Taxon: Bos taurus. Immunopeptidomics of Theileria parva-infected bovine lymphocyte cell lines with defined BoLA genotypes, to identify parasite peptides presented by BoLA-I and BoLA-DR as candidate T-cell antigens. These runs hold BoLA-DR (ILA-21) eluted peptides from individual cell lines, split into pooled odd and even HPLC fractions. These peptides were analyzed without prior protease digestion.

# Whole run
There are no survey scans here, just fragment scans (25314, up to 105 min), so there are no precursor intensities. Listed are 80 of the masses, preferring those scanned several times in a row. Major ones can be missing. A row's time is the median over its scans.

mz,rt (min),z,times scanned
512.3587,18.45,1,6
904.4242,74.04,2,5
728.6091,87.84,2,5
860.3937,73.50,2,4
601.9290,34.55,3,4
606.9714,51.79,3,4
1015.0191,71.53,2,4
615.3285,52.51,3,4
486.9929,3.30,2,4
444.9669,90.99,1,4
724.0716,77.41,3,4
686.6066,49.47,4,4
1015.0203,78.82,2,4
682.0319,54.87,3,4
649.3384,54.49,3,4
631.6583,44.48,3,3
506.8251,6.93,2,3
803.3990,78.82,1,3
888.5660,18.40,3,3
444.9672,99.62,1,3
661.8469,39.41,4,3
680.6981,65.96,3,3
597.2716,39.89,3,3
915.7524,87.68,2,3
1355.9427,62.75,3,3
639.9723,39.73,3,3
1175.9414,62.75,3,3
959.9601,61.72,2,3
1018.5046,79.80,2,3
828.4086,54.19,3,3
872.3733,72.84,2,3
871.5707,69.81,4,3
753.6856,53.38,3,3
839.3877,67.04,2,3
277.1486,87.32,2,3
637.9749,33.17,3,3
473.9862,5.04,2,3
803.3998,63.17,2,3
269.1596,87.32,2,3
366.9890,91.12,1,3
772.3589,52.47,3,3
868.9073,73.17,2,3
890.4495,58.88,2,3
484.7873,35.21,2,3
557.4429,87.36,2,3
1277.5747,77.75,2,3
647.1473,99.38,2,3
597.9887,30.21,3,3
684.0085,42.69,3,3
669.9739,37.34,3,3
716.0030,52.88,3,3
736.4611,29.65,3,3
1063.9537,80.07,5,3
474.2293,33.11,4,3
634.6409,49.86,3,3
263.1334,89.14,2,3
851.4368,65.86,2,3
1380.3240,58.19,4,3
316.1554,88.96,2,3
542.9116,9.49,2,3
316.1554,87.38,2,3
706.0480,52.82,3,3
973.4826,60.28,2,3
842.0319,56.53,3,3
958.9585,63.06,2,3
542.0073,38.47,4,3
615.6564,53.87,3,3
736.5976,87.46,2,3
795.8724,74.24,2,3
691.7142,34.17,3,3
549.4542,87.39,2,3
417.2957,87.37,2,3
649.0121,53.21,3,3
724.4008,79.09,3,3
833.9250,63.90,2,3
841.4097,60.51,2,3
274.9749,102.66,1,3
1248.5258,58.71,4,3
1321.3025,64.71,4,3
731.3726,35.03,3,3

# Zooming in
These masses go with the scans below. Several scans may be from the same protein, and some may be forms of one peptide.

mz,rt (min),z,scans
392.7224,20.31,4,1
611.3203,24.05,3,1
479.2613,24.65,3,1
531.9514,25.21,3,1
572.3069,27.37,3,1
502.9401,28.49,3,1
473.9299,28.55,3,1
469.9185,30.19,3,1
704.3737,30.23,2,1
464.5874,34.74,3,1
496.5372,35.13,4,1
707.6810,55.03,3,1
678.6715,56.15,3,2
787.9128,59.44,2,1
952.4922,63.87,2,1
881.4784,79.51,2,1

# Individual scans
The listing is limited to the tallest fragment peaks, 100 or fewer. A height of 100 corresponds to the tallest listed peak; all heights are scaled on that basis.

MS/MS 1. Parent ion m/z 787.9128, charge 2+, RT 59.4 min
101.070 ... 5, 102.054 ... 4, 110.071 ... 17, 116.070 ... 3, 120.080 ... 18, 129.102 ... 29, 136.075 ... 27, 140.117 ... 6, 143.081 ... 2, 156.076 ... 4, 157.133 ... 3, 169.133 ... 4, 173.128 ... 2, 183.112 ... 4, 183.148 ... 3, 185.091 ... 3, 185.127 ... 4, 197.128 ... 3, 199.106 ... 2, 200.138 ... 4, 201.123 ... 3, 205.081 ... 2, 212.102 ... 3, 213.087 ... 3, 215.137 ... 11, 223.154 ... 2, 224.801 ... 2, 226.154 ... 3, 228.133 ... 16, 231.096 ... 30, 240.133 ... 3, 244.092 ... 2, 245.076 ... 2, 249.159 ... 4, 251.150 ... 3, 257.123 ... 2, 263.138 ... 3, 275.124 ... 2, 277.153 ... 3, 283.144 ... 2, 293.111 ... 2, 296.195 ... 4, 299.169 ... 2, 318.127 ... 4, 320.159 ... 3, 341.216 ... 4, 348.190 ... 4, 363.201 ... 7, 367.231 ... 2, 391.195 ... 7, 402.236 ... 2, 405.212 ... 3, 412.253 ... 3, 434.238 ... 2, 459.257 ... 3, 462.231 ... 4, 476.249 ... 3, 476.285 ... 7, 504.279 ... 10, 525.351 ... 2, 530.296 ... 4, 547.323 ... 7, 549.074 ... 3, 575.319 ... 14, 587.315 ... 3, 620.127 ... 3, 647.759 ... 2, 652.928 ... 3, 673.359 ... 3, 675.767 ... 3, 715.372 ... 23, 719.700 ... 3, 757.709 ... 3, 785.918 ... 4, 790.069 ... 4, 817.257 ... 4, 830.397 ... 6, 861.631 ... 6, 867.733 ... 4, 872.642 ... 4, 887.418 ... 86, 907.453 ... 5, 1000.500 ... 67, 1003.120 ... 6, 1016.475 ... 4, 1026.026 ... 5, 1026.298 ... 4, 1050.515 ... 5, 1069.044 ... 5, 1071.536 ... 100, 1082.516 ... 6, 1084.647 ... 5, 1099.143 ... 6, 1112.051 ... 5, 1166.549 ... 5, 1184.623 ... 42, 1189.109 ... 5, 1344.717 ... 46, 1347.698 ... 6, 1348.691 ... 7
Ranked matches:
1. AGVYLALGDQRLSPD | very high, 99%
Protein: Intercellular adhesion molecule 5 (ICAM5, A0AAA9S660)
Peak annotations: 231.096: y2, 318.127: y3, 587.315: y5, 715.372: y6, 830.397: y7, 887.418: y8, 1000.500: y9, 1071.536: y10, 1184.623: y11, 228.133: b3, 391.195: b4, 504.279: b5, 575.319: b6, 1344.717: b13, 213.087: y2-H2O, 101.070: a2, 200.138: a3, 363.201: a4, 476.285: a5, 547.323: a6, 157.133: int(LA-CO), 173.128: int(LS-CO), 183.112: int(LS-H2O), 185.091: int(SP), 185.127: int(LA), 201.123: int(LS), 244.092: int(DQ), 249.159: int(YL-CO), 263.138: int(VY), 277.153: int(YL), 320.159: int(GVY), 348.190: int(YLA), 136.075: imm. Y

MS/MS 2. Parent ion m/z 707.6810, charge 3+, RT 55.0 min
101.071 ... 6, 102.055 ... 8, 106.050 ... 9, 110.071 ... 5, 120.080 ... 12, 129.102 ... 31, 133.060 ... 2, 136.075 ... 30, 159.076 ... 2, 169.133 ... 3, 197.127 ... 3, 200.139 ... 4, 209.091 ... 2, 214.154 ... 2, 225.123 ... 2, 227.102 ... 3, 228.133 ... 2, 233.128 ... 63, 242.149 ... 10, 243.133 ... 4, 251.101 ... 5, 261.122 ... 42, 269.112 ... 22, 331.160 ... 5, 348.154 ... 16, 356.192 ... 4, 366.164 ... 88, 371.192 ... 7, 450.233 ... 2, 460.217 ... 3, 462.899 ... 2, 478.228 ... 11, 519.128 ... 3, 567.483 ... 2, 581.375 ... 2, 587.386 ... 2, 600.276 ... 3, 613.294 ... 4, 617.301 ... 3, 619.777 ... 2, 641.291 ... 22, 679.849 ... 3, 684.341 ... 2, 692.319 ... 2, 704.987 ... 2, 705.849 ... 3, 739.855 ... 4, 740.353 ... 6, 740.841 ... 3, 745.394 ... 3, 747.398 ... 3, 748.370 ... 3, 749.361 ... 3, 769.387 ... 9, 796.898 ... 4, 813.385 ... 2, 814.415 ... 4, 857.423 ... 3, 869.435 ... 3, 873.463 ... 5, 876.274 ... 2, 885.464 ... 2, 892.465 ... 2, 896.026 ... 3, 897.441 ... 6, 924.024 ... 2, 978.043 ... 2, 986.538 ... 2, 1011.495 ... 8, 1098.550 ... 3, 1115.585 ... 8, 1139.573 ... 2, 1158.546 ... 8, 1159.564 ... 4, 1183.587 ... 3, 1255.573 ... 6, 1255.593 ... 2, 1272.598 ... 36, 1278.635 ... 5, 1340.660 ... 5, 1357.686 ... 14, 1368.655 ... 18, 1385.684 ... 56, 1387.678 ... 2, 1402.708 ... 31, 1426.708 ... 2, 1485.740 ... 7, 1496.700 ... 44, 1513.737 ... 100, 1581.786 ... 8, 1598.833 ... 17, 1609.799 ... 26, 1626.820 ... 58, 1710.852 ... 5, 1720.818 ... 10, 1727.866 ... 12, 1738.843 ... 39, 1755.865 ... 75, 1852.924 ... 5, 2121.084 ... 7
Ranked matches:
1. SDKFYKQNFNLQLEPYS | very high, 99%
Protein: Apolipoprotein B (APOB, E1BNR0)
Peak annotations: 106.050: y1, 269.112: y2, 366.164: y3, 331.160: b3, 478.228: b4, 641.291: b5, 769.387: b6, 897.441: b7, 1011.495: b8, 1158.546: b9, 1272.598: b10, 1385.684: b11, 1513.737: b12, 1626.820: b13, 1755.865: b14, 1852.924: b15, 251.101: y2-H2O, 348.154: y3-H2O, 460.217: b4-H2O, 1255.573: b10-NH3, 1368.655: b11-NH3, 684.341: b11-H2O^2, 1496.700: b12-NH3, 748.370: b12-H2O^2, 1609.799: b13-NH3, 1738.843: b14-NH3, 869.435: b14-H2O^2, 450.233: a4, 613.294: a5, 1357.686: a11, 1485.740: a12, 1598.833: a13, 1727.866: a14, 200.139: int(NL-CO), 209.091: int(EP-H2O), 214.154: int(LQ-CO), 225.123: int(LE-H2O), 227.102: int(EP), 228.133: int(NL), 233.128: int(PY-CO), 242.149: int(LQ), 243.133: int(LE), 261.122: int(PY), 356.192: int(NLQ), 371.192: int(QLE), 101.071: imm. Q, 102.055: imm. E, 120.080: imm. F, 136.075: imm. Y

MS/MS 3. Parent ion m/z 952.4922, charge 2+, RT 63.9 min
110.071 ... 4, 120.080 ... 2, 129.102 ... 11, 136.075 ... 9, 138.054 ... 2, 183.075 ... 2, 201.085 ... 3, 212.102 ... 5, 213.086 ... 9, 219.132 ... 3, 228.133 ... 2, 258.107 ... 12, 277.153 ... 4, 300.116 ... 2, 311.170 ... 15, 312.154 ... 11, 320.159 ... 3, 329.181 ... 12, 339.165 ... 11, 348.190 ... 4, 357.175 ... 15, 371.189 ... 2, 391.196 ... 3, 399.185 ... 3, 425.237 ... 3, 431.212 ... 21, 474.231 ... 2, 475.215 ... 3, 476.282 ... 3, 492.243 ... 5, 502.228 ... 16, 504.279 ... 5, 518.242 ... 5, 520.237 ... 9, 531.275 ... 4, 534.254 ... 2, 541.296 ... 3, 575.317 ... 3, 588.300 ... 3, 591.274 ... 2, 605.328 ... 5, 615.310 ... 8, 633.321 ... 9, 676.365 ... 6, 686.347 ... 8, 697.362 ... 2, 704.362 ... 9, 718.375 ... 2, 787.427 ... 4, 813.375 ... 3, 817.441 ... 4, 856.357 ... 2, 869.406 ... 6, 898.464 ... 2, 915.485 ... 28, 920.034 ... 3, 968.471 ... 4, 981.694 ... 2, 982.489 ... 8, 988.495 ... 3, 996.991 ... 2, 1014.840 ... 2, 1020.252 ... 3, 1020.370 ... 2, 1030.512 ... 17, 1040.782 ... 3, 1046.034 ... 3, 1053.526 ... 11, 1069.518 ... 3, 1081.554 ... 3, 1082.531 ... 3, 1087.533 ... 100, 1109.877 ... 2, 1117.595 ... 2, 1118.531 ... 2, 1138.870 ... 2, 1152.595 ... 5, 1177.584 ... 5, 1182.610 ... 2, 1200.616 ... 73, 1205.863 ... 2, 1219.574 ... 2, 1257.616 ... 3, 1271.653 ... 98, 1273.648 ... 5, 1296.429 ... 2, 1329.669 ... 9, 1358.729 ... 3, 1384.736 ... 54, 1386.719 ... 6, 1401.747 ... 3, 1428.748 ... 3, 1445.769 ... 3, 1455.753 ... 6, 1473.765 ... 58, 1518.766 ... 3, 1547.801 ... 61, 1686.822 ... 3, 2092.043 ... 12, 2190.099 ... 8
Ranked matches:
1. EAGVYLALGDQRLSPDVT | very high, 99%
Protein: Intercellular adhesion molecule 5 (ICAM5, A0AAA9S660)
Peak annotations: 219.132: y2, 431.212: y4, 518.242: y5, 787.427: y7, 915.485: y8, 1030.512: y9, 1087.533: y10, 1200.616: y11, 1271.653: y12, 1384.736: y13, 1547.801: y14, 201.085: b2, 258.107: b3, 357.175: b4, 520.237: b5, 633.321: b6, 704.362: b7, 817.441: b8, 1273.648: b12, 1386.719: b13, 1473.765: b14, 898.464: y8-NH3, 1069.518: y10-H2O, 1182.610: y11-H2O, 183.075: b2-H2O, 339.165: b4-H2O, 502.228: b5-H2O, 615.310: b6-H2O, 686.347: b7-H2O, 1455.753: b14-H2O, 329.181: a4, 492.243: a5, 605.328: a6, 676.365: a7, 1358.729: a13, 1445.769: a14, 213.086: int(PD), 228.133: int(AGV), 277.153: int(YL), 300.116: int(SPD), 312.154: int(PDV), 320.159: int(GVY), 348.190: int(YLA), 391.196: int(AGVY), 399.185: int(SPDV), 136.075: imm. Y

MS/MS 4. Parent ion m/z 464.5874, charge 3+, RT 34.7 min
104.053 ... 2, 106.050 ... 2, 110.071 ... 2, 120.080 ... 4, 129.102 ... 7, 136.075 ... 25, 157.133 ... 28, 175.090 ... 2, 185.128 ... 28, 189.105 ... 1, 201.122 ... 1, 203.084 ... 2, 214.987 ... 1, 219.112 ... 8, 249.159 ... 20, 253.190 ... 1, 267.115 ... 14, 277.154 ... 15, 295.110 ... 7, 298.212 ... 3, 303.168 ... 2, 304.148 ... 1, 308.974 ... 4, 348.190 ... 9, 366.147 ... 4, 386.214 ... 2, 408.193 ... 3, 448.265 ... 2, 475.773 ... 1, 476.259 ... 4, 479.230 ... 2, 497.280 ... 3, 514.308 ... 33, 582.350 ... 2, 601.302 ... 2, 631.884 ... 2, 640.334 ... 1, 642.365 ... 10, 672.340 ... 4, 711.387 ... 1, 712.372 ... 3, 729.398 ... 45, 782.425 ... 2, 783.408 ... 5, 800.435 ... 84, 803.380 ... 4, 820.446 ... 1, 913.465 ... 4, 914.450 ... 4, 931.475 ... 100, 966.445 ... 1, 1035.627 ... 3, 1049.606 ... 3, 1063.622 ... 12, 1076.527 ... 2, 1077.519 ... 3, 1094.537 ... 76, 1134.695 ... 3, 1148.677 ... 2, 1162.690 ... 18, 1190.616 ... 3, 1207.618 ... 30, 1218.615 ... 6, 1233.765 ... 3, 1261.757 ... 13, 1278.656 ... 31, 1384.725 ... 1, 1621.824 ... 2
Ranked matches:
1. IALYMASQPRNK | very high, 99%
Protein: Cytochrome c oxidase subunit 7A2-like, mitochondrial (COX7A2L, Q3T061)
Peak annotations: 514.308: y4, 642.365: y5, 729.398: y6, 800.435: y7, 931.475: y8, 1094.537: y9, 1207.618: y10, 1278.656: y11, 185.128: b2, 298.212: b3, 129.102: y1-H2O, 497.280: y4-NH3, 711.387: y6-H2O, 712.372: y6-NH3, 782.425: y7-H2O, 783.408: y7-NH3, 913.465: y8-H2O, 914.450: y8-NH3, 1076.527: y9-H2O, 1077.519: y9-NH3, 157.133: a2, 175.090: int(MA-CO), 203.084: int(MA), 249.159: int(LY-CO), 267.115: int(YM-CO), 277.154: int(LY), 295.110: int(YM), 348.190: int(ALY), 366.147: int(YMA), 408.193: int(LYM), 479.230: int(ALYM), 104.053: imm. M, 136.075: imm. Y

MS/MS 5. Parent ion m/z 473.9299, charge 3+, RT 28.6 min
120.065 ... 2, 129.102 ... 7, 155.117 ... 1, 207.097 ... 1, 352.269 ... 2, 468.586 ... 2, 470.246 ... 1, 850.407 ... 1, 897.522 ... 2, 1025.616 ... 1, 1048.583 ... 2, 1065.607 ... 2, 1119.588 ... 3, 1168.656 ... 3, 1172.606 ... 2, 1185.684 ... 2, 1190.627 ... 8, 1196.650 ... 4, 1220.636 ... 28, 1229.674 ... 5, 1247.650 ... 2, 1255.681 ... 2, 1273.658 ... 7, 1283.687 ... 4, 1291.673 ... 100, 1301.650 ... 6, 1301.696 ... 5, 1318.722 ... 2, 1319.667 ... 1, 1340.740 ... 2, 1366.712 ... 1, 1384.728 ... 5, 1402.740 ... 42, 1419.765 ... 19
Ranked matches:
1. KATLRIARDGMST | very high, 99%
Protein: Apolipoprotein B (APOB, E1BNR0)
Peak annotations: 120.065: y1, 207.097: y2, 850.407: y8, 1119.588: y10, 1220.636: y11, 1291.673: y12, 1025.616: b9, 1273.658: y12-H2O, 1065.607: b10-NH3, 1196.650: b11-NH3, 1283.687: b12-NH3, 1419.765: prec

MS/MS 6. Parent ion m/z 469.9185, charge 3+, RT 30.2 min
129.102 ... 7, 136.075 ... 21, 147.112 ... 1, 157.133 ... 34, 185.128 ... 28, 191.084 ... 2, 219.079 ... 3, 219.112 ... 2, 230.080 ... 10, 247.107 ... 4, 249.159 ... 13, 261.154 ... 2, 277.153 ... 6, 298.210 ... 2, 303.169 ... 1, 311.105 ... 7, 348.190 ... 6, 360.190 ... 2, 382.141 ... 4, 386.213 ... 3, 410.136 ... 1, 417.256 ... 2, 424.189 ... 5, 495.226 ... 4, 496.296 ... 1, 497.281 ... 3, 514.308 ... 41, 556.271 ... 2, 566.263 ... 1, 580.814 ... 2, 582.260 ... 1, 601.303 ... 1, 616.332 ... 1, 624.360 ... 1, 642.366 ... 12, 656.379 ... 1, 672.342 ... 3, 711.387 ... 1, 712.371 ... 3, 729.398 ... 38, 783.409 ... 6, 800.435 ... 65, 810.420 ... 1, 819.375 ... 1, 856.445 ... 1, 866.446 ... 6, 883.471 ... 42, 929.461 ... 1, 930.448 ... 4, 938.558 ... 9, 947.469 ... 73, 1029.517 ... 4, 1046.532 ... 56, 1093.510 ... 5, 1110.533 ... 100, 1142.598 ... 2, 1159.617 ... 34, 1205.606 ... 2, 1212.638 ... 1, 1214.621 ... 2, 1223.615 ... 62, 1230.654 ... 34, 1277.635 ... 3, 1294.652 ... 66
Compared with scan 4, the neutral mass is about 15.99 Da heavier. The peaks in common include that scan's b2, b3, y4, y5, y6 and y7. Moved by the same mass: scan 4's y8 to 947.469, y9 to 1110.533, y10 to 1223.615, y11 to 1294.652.
Ranked matches:
1. IALYM(+15.99)ASQPRNK | very high, 99%
Protein: Cytochrome c oxidase subunit 7A2-like, mitochondrial (COX7A2L, Q3T061)
Peak annotations: 147.112: y1, 261.154: y2, 417.256: y3, 514.308: y4, 642.366: y5, 729.398: y6, 800.435: y7, 947.469: y8, 1110.533: y9, 1223.615: y10, 1294.652: y11, 185.128: b2, 298.210: b3, 129.102: y1-H2O, 496.296: y4-H2O, 497.281: y4-NH3, 711.387: y6-H2O, 712.371: y6-NH3, 783.409: y7-NH3, 883.471: y8-CH4SO, 929.461: y8-H2O, 930.448: y8-NH3, 1046.532: y9-CH4SO, 1093.510: y9-NH3, 1159.617: y10-CH4SO, 1205.606: y10-H2O, 1230.654: y11-CH4SO, 1277.635: y11-NH3, 157.133: a2, 191.084: int(M(+15.99)A-CO), 219.079: int(M(+15.99)A), 249.159: int(LY-CO), 277.153: int(LY), 311.105: int(YM(+15.99)), 348.190: int(ALY), 382.141: int(YM(+15.99)A), 424.189: int(LYM(+15.99)), 495.226: int(ALYM(+15.99)), 136.075: imm. Y

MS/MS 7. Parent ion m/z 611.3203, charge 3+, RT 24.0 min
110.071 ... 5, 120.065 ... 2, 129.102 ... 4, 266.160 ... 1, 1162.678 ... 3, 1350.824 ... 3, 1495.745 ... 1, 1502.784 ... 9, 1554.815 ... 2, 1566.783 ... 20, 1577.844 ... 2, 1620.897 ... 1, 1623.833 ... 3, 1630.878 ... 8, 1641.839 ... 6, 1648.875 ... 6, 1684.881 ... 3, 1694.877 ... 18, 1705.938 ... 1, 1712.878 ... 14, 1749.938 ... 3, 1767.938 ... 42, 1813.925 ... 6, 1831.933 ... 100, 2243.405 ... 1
Ranked matches:
1. HKATLRIARDGM(+15.99)STSAT | high, 90%
Protein: Apolipoprotein B (APOB, E1BNR0)
Peak annotations: 120.065: y1, 1495.745: y14, 1566.783: y15, 1694.877: y16, 266.160: b2, 1162.678: b10, 1554.815: b14, 1641.839: b15, 1712.878: b16, 1502.784: y15-CH4SO, 1630.878: y16-CH4SO, 1577.844: b15-CH4SO, 1623.833: b15-H2O, 1648.875: b16-CH4SO, 1684.881: a16, 1831.933: prec, 110.071: imm. H

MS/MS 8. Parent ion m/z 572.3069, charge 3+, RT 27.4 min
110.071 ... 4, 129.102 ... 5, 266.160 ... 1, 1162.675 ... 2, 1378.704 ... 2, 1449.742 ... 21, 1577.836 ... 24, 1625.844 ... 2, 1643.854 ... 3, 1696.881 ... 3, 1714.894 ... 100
Relative to scan 7, the neutral mass is about 117.04 Da lighter. Shared peaks include scan 7's b2 and b10. Shifted by that mass: scan 7's y14 to 1378.704 (y13 here), y15 to 1449.742 (y14 here), y16 to 1577.836 (y15 here).
Ranked matches:
1. HKATLRIARDGMSTSA | high, 90%
Protein: Apolipoprotein B (APOB, E1BNR0)
Peak annotations: 1378.704: y13, 1449.742: y14, 1577.836: y15, 266.160: b2, 1162.675: b10, 1625.844: b15, 1714.894: prec, 110.071: imm. H

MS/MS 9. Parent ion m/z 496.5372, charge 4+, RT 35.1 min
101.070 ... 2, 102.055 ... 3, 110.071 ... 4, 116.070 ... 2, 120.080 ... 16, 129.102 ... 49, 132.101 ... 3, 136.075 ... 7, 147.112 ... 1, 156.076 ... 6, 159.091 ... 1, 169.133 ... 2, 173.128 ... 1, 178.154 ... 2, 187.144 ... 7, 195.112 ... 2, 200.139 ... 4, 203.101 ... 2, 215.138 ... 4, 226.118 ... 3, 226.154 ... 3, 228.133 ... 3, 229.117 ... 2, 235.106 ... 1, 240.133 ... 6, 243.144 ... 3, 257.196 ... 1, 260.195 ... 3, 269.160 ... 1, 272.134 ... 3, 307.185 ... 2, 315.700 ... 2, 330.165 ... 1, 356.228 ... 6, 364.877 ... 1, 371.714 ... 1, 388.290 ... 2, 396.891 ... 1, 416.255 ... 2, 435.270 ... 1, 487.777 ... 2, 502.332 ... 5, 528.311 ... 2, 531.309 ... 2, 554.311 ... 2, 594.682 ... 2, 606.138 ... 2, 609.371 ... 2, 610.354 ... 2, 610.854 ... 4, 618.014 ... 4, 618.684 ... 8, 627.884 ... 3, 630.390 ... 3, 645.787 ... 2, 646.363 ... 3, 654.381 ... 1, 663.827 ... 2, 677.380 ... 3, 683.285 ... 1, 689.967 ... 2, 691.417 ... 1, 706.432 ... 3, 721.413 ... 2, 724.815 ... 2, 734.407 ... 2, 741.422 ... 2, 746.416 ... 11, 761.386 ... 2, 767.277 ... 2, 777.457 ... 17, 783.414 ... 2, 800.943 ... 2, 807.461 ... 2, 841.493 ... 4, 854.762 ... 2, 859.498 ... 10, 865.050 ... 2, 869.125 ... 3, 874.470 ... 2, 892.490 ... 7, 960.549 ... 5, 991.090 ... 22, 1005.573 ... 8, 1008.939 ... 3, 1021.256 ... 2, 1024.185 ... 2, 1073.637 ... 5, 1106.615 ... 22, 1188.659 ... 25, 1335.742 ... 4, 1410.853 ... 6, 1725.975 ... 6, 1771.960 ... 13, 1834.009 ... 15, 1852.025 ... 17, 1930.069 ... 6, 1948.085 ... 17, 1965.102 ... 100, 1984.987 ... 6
Ranked matches:
1. EKKSYKLTLDFQNKKI | very high, 99%
Protein: Apolipoprotein B (APOB, E1BNR0)
Peak annotations: 132.101: y1, 260.195: y2, 388.290: y3, 502.332: y4, 630.390: y5, 315.700: y5^2, 777.457: y6, 892.490: y7, 1005.573: y8, 1106.615: y9, 610.354: y10^2, 1725.975: y14, 1852.025: b15, 618.014: b15^3, 307.185: y5-NH3^2, 874.470: y7-H2O, 240.133: b2-H2O, 228.133: b4-H2O^2, 746.416: b6-H2O, 859.498: b7-H2O, 960.549: b8-H2O, 1073.637: b9-H2O, 1188.659: b10-H2O, 1834.009: b15-H2O, 102.055: a1, 330.165: int(TLD), 101.070: imm. Q, 120.080: imm. F, 136.075: imm. Y

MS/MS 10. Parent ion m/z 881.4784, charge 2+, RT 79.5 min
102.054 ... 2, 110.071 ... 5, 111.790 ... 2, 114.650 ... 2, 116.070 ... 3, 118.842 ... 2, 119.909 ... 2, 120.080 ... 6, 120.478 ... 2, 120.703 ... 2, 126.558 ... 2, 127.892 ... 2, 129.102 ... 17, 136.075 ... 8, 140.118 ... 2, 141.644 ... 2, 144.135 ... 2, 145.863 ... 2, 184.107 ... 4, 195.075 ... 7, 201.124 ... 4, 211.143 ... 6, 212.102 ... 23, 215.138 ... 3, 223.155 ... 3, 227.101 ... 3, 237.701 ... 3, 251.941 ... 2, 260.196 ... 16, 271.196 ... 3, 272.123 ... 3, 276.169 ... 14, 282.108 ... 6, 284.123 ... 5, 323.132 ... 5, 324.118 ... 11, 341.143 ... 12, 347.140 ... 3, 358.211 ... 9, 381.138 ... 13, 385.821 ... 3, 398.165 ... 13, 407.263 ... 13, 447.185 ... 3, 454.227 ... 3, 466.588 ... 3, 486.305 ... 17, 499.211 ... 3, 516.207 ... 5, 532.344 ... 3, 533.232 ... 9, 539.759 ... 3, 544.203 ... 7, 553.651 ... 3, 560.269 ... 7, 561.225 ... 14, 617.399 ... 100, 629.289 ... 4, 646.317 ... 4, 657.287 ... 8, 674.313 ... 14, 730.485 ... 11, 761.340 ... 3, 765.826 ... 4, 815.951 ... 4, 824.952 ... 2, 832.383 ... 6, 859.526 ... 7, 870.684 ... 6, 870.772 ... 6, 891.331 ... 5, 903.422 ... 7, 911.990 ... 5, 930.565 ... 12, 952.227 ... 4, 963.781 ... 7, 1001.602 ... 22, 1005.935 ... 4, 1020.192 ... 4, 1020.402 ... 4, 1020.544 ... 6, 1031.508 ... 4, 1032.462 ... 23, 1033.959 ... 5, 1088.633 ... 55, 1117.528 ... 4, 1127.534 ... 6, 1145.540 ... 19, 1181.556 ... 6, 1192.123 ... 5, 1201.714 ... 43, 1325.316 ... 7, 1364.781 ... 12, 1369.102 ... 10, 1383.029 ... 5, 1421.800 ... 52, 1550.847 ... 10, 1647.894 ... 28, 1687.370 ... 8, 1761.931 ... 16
Ranked matches:
1. NPEGYLSAAEIPLFKL | very high, 99%
Protein: Protein GPR108 (GPR108, Q148L1)
Peak annotations: 260.196: y2, 407.263: y3, 617.399: y5, 730.485: y6, 859.526: y7, 930.565: y8, 1001.602: y9, 1088.633: y10, 1201.714: y11, 1364.781: y12, 1421.800: y13, 1550.847: y14, 1647.894: y15, 212.102: b2, 341.143: b3, 398.165: b4, 561.225: b5, 674.313: b6, 761.340: b7, 832.383: b8, 903.422: b9, 1032.462: b10, 1145.540: b11, 195.075: b2-NH3, 323.132: b3-H2O, 324.118: b3-NH3, 381.138: b4-NH3, 544.203: b5-NH3, 657.287: b6-NH3, 1127.534: b11-H2O, 184.107: a2, 533.232: a5, 646.317: a6, 1761.931: prec, 201.124: int(LS), 211.143: int(IP), 227.101: int(PE), 272.123: int(AAE), 276.169: int(FK), 284.123: int(PEG), 358.211: int(PLF), 447.185: int(PEGY), 486.305: int(PLFK), 560.269: int(PEGYL), 102.054: imm. E, 120.080: imm. F, 136.075: imm. Y

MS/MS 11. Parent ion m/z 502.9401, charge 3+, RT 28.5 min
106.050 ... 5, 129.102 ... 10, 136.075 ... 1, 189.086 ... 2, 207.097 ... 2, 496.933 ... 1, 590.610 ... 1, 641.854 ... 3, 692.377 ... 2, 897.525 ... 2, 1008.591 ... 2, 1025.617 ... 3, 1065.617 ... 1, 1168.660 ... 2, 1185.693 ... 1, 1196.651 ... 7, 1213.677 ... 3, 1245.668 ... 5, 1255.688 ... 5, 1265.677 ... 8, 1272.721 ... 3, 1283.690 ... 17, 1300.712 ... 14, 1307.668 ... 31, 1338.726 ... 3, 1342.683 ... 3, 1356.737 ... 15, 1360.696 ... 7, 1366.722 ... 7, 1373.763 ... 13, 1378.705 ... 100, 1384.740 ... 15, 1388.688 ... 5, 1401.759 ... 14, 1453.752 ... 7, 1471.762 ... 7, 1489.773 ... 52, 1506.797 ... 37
Relative to scan 5, the neutral mass is about 87.03 Da heavier. Shared peaks include that scan's b9. Moved by the same mass: scan 5's y1 to 207.097 (y2 here), y11 to 1307.668 (y12 here), y12 to 1378.705 (y13 here).
Ranked matches:
1. KATLRIARDGMSTS | high, 90%
Protein: Apolipoprotein B (APOB, E1BNR0)
Peak annotations: 106.050: y1, 207.097: y2, 1307.668: y12, 1378.705: y13, 1025.617: b9, 1213.677: b11, 1300.712: b12, 1401.759: b13, 189.086: y2-H2O, 1360.696: y13-H2O, 1008.591: b9-NH3, 1065.617: b10-NH3, 1196.651: b11-NH3, 1283.690: b12-NH3, 641.854: b12-H2O^2, 1384.740: b13-NH3, 692.377: b13-H2O^2, 1272.721: a12, 1373.763: a13, 496.933: prec-H2O^3, 1506.797: prec

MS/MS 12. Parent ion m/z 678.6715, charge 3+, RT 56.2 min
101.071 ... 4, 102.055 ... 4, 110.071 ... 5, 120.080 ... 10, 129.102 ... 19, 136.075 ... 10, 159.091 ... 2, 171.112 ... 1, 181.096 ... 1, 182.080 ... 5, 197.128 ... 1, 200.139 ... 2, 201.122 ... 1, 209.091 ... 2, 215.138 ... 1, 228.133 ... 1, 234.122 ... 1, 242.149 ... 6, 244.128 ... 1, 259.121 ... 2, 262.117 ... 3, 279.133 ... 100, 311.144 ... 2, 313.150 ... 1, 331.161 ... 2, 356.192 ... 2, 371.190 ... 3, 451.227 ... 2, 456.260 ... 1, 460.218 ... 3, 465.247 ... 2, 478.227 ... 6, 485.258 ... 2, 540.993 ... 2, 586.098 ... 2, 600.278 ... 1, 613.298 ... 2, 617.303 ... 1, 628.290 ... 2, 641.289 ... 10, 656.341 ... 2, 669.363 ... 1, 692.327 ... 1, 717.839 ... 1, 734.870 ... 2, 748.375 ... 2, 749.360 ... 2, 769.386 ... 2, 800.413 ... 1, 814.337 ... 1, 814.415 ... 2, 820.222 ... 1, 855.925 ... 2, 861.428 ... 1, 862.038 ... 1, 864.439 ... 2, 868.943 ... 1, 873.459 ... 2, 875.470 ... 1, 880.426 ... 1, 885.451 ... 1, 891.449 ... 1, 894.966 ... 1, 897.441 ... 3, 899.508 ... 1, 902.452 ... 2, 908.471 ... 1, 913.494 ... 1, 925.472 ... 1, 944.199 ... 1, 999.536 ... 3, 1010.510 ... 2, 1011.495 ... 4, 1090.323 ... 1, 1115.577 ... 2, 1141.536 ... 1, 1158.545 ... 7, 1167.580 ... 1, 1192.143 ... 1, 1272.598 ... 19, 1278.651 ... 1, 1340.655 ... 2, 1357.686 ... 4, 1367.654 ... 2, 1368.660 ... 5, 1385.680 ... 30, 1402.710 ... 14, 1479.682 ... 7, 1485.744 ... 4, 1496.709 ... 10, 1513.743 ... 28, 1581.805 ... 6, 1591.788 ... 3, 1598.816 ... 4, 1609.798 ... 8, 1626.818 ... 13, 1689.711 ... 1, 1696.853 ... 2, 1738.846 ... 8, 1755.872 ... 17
Against scan 2, this peptide measures about 87.03 Da lighter. The peaks in common include scan 2's b7, b8, b9, b10, b11, b12, b13 and b14. Moved by the same mass: scan 2's y2 to 182.080 (y1 here), y3 to 279.133 (y2 here).
Ranked matches:
1. SDKFYKQNFNLQLEPY | very high, 99%
Protein: Apolipoprotein B (APOB, E1BNR0)
Peak annotations: 182.080: y1, 279.133: y2, 331.161: b3, 478.227: b4, 641.289: b5, 769.386: b6, 897.441: b7, 1011.495: b8, 1158.545: b9, 1272.598: b10, 1385.680: b11, 1513.743: b12, 1626.818: b13, 1755.872: b14, 313.150: b3-H2O, 460.218: b4-H2O, 880.426: b7-NH3, 1141.536: b9-NH3, 628.290: b10-NH3^2, 1367.654: b11-H2O, 1368.660: b11-NH3, 1496.709: b12-NH3, 748.375: b12-H2O^2, 1609.798: b13-NH3, 1738.846: b14-NH3, 613.298: a5, 1357.686: a11, 1485.744: a12, 200.139: int(NL-CO), 228.133: int(NL), 234.122: int(NF-CO), 242.149: int(LQ), 244.128: int(DK), 262.117: int(NF), 356.192: int(NLQ), 371.190: int(QLE), 101.071: imm. Q, 102.055: imm. E, 120.080: imm. F, 136.075: imm. Y

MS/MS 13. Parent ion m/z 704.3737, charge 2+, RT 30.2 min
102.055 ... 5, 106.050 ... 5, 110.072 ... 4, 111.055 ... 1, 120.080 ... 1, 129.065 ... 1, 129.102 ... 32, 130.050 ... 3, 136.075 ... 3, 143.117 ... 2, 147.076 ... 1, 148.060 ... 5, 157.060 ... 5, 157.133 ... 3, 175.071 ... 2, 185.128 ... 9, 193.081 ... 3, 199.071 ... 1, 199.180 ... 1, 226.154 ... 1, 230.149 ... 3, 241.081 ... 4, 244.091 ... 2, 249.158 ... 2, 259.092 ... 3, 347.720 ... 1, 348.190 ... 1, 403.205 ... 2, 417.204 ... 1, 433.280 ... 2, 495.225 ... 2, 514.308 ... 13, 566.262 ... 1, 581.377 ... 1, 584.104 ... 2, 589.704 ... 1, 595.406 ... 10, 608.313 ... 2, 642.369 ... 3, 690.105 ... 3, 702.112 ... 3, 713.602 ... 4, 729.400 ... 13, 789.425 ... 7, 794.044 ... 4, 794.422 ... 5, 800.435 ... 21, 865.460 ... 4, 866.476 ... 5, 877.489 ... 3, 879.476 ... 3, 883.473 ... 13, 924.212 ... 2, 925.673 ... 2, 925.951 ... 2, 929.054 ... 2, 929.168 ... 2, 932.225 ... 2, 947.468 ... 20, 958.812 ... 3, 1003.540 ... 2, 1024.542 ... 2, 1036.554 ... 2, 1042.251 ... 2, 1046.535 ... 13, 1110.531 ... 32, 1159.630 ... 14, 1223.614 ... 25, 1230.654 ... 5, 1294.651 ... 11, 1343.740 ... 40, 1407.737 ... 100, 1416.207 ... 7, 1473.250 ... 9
The same neutral mass as scan 6, in a different charge state and at about the same time. Recurring here: that scan's y4, y5, y6, y7, y8, y9, y10 and y11.
Ranked matches:
1. IALYM(+15.99)ASQPRNK | very high, 99%
Protein: Cytochrome c oxidase subunit 7A2-like, mitochondrial (COX7A2L, Q3T061)
Peak annotations: 514.308: y4, 642.369: y5, 729.400: y6, 800.435: y7, 947.468: y8, 1110.531: y9, 1223.614: y10, 1294.651: y11, 185.128: b2, 608.313: b5, 129.102: y1-H2O, 883.473: y8-CH4SO, 1046.535: y9-CH4SO, 1230.654: y11-CH4SO, 157.133: a2, 1407.737: prec, 348.190: int(ALY), 495.225: int(ALYM(+15.99)), 136.075: imm. Y

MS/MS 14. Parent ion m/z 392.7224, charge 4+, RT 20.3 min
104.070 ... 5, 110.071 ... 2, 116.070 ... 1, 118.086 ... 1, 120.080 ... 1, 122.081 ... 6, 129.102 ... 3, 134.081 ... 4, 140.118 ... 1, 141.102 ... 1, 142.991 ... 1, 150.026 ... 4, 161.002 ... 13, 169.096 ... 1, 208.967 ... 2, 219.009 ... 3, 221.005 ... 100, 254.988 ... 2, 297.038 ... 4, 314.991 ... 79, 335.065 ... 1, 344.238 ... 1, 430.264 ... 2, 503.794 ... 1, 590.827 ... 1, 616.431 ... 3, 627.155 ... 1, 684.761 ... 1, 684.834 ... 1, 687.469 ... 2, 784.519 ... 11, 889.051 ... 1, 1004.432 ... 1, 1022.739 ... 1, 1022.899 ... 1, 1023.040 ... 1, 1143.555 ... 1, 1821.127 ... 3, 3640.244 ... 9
Ranked matches:
1. KKMFETMRLLATV | moderate, 70%
Protein: Vesicle transport protein (A0A3Q1MPW3), if the peptide is right
Peak annotations: 118.086: y1, 590.827: y10^2, 129.102: b2^2, 120.080: imm. F

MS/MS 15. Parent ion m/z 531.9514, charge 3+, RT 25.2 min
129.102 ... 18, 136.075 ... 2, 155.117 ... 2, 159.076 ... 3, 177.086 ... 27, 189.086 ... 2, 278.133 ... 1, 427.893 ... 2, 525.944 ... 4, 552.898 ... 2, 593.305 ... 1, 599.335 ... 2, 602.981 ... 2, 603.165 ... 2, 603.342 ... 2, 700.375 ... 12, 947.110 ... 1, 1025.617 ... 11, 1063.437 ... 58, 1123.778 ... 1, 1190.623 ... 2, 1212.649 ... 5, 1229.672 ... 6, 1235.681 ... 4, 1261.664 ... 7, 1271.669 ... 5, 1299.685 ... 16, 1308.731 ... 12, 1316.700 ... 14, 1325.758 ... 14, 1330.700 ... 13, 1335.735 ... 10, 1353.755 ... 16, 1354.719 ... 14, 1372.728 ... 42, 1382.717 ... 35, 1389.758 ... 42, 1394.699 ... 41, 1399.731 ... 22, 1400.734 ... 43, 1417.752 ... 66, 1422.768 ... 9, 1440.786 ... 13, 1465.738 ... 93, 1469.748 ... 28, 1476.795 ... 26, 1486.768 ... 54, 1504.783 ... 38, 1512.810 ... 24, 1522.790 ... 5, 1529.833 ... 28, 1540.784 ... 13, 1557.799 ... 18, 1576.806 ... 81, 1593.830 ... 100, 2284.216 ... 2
Relative to scan 11, this peptide measures about 87.03 Da heavier. The peaks in common include that scan's b9. Shifted by that mass: that scan's y12 to 1394.699 (y13 here), y13 to 1465.738 (y14 here).
Ranked matches:
1. KATLRIARDGM(+15.99)STSA | very high, 99%
Protein: Apolipoprotein B (APOB, E1BNR0)
Peak annotations: 177.086: y2, 278.133: y3, 1394.699: y13, 1465.738: y14, 1025.617: b9, 1229.672: b11, 1316.700: b12, 1417.752: b13, 1504.783: b14, 159.076: y2-H2O, 1330.700: y13-CH4SO, 1212.649: b11-NH3, 1299.685: b12-NH3, 1353.755: b13-CH4SO, 1399.731: b13-H2O, 1400.734: b13-NH3, 700.375: b13-H2O^2, 1440.786: b14-CH4SO, 1486.768: b14-H2O, 1389.758: a13, 1476.795: a14, 525.944: prec-H2O^3, 1593.830: prec, 189.086: int(ST)

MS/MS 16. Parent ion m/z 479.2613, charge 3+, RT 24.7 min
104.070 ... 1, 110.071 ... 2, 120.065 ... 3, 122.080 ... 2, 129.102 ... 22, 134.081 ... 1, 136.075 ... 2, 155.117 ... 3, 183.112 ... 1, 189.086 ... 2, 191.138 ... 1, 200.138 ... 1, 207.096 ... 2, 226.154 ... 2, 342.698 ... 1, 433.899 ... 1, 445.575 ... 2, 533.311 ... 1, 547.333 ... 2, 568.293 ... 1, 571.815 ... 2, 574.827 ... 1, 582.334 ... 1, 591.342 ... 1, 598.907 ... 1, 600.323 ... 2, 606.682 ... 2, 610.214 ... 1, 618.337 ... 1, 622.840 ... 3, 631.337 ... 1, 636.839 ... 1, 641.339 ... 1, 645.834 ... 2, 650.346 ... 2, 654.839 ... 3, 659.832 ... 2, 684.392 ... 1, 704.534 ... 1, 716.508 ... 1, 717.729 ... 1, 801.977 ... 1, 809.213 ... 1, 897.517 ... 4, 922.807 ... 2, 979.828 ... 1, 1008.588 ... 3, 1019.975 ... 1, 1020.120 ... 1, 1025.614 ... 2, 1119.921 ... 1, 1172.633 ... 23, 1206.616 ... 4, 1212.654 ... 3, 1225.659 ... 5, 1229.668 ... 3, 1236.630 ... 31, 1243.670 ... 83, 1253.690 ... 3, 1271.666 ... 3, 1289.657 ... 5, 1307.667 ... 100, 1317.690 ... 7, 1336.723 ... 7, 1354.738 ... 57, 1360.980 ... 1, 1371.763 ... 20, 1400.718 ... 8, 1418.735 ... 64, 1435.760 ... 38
Relative to scan 5, the neutral mass is about 15.99 Da heavier. Shared peaks include scan 5's b9, y1 and y2. Moved by the same mass: that scan's y11 to 1236.630, y12 to 1307.667.
Ranked matches:
1. KATLRIARDGM(+15.99)ST | very high, 99%
Protein: Apolipoprotein B (APOB, E1BNR0)
Peak annotations: 120.065: y1, 207.096: y2, 568.293: y10^2, 1236.630: y11, 1307.667: y12, 200.138: b2, 1025.614: b9, 1229.668: b11, 189.086: y2-H2O, 1172.633: y11-CH4SO, 1243.670: y12-CH4SO, 1289.657: y12-H2O, 183.112: b2-NH3, 1008.588: b9-NH3, 533.311: b10-NH3^2, 1212.654: b11-NH3, 650.346: b12-NH3^2, 1435.760: prec

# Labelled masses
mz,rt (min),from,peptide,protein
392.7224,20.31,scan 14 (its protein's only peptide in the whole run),KKMFETMRLLATV (uncertain),"Vesicle transport protein (A0A3Q1MPW3), if the peptide is right (rests on one peptide)"
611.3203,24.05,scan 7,HKATLRIARDGM(+15.99)STSAT,APOB
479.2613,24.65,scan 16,KATLRIARDGM(+15.99)ST,APOB
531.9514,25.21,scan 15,KATLRIARDGM(+15.99)STSA,APOB
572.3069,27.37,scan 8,HKATLRIARDGMSTSA,APOB
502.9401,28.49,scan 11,KATLRIARDGMSTS,APOB
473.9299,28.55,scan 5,KATLRIARDGMST,APOB
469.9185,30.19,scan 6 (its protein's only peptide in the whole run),IALYM(+15.99)ASQPRNK,COX7A2L (rests on one peptide)
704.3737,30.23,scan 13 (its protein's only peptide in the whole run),IALYM(+15.99)ASQPRNK,COX7A2L (rests on one peptide)
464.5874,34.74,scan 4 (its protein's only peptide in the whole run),IALYMASQPRNK,COX7A2L (rests on one peptide)
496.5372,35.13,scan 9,EKKSYKLTLDFQNKKI,APOB
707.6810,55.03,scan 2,SDKFYKQNFNLQLEPYS,APOB
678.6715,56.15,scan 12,SDKFYKQNFNLQLEPY,APOB
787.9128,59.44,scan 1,AGVYLALGDQRLSPD,ICAM5
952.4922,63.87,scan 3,EAGVYLALGDQRLSPDVT,ICAM5
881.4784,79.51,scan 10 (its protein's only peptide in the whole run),NPEGYLSAAEIPLFKL,GPR108 (rests on one peptide)

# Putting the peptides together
- Scans 1 and 3: 2 peptides of Intercellular adhesion molecule 5 (ICAM5, A0AAA9S660). These scans cover residues 321-338 of its 984 residues.
- Scans 2, 5, 7, 8, 9, 11, 12, 15 and 16: 8 peptides of Apolipoprotein B (APOB, E1BNR0). These scans cover residues 1083-1098, 1638-1654 and 1773-1789 of its 4567 residues.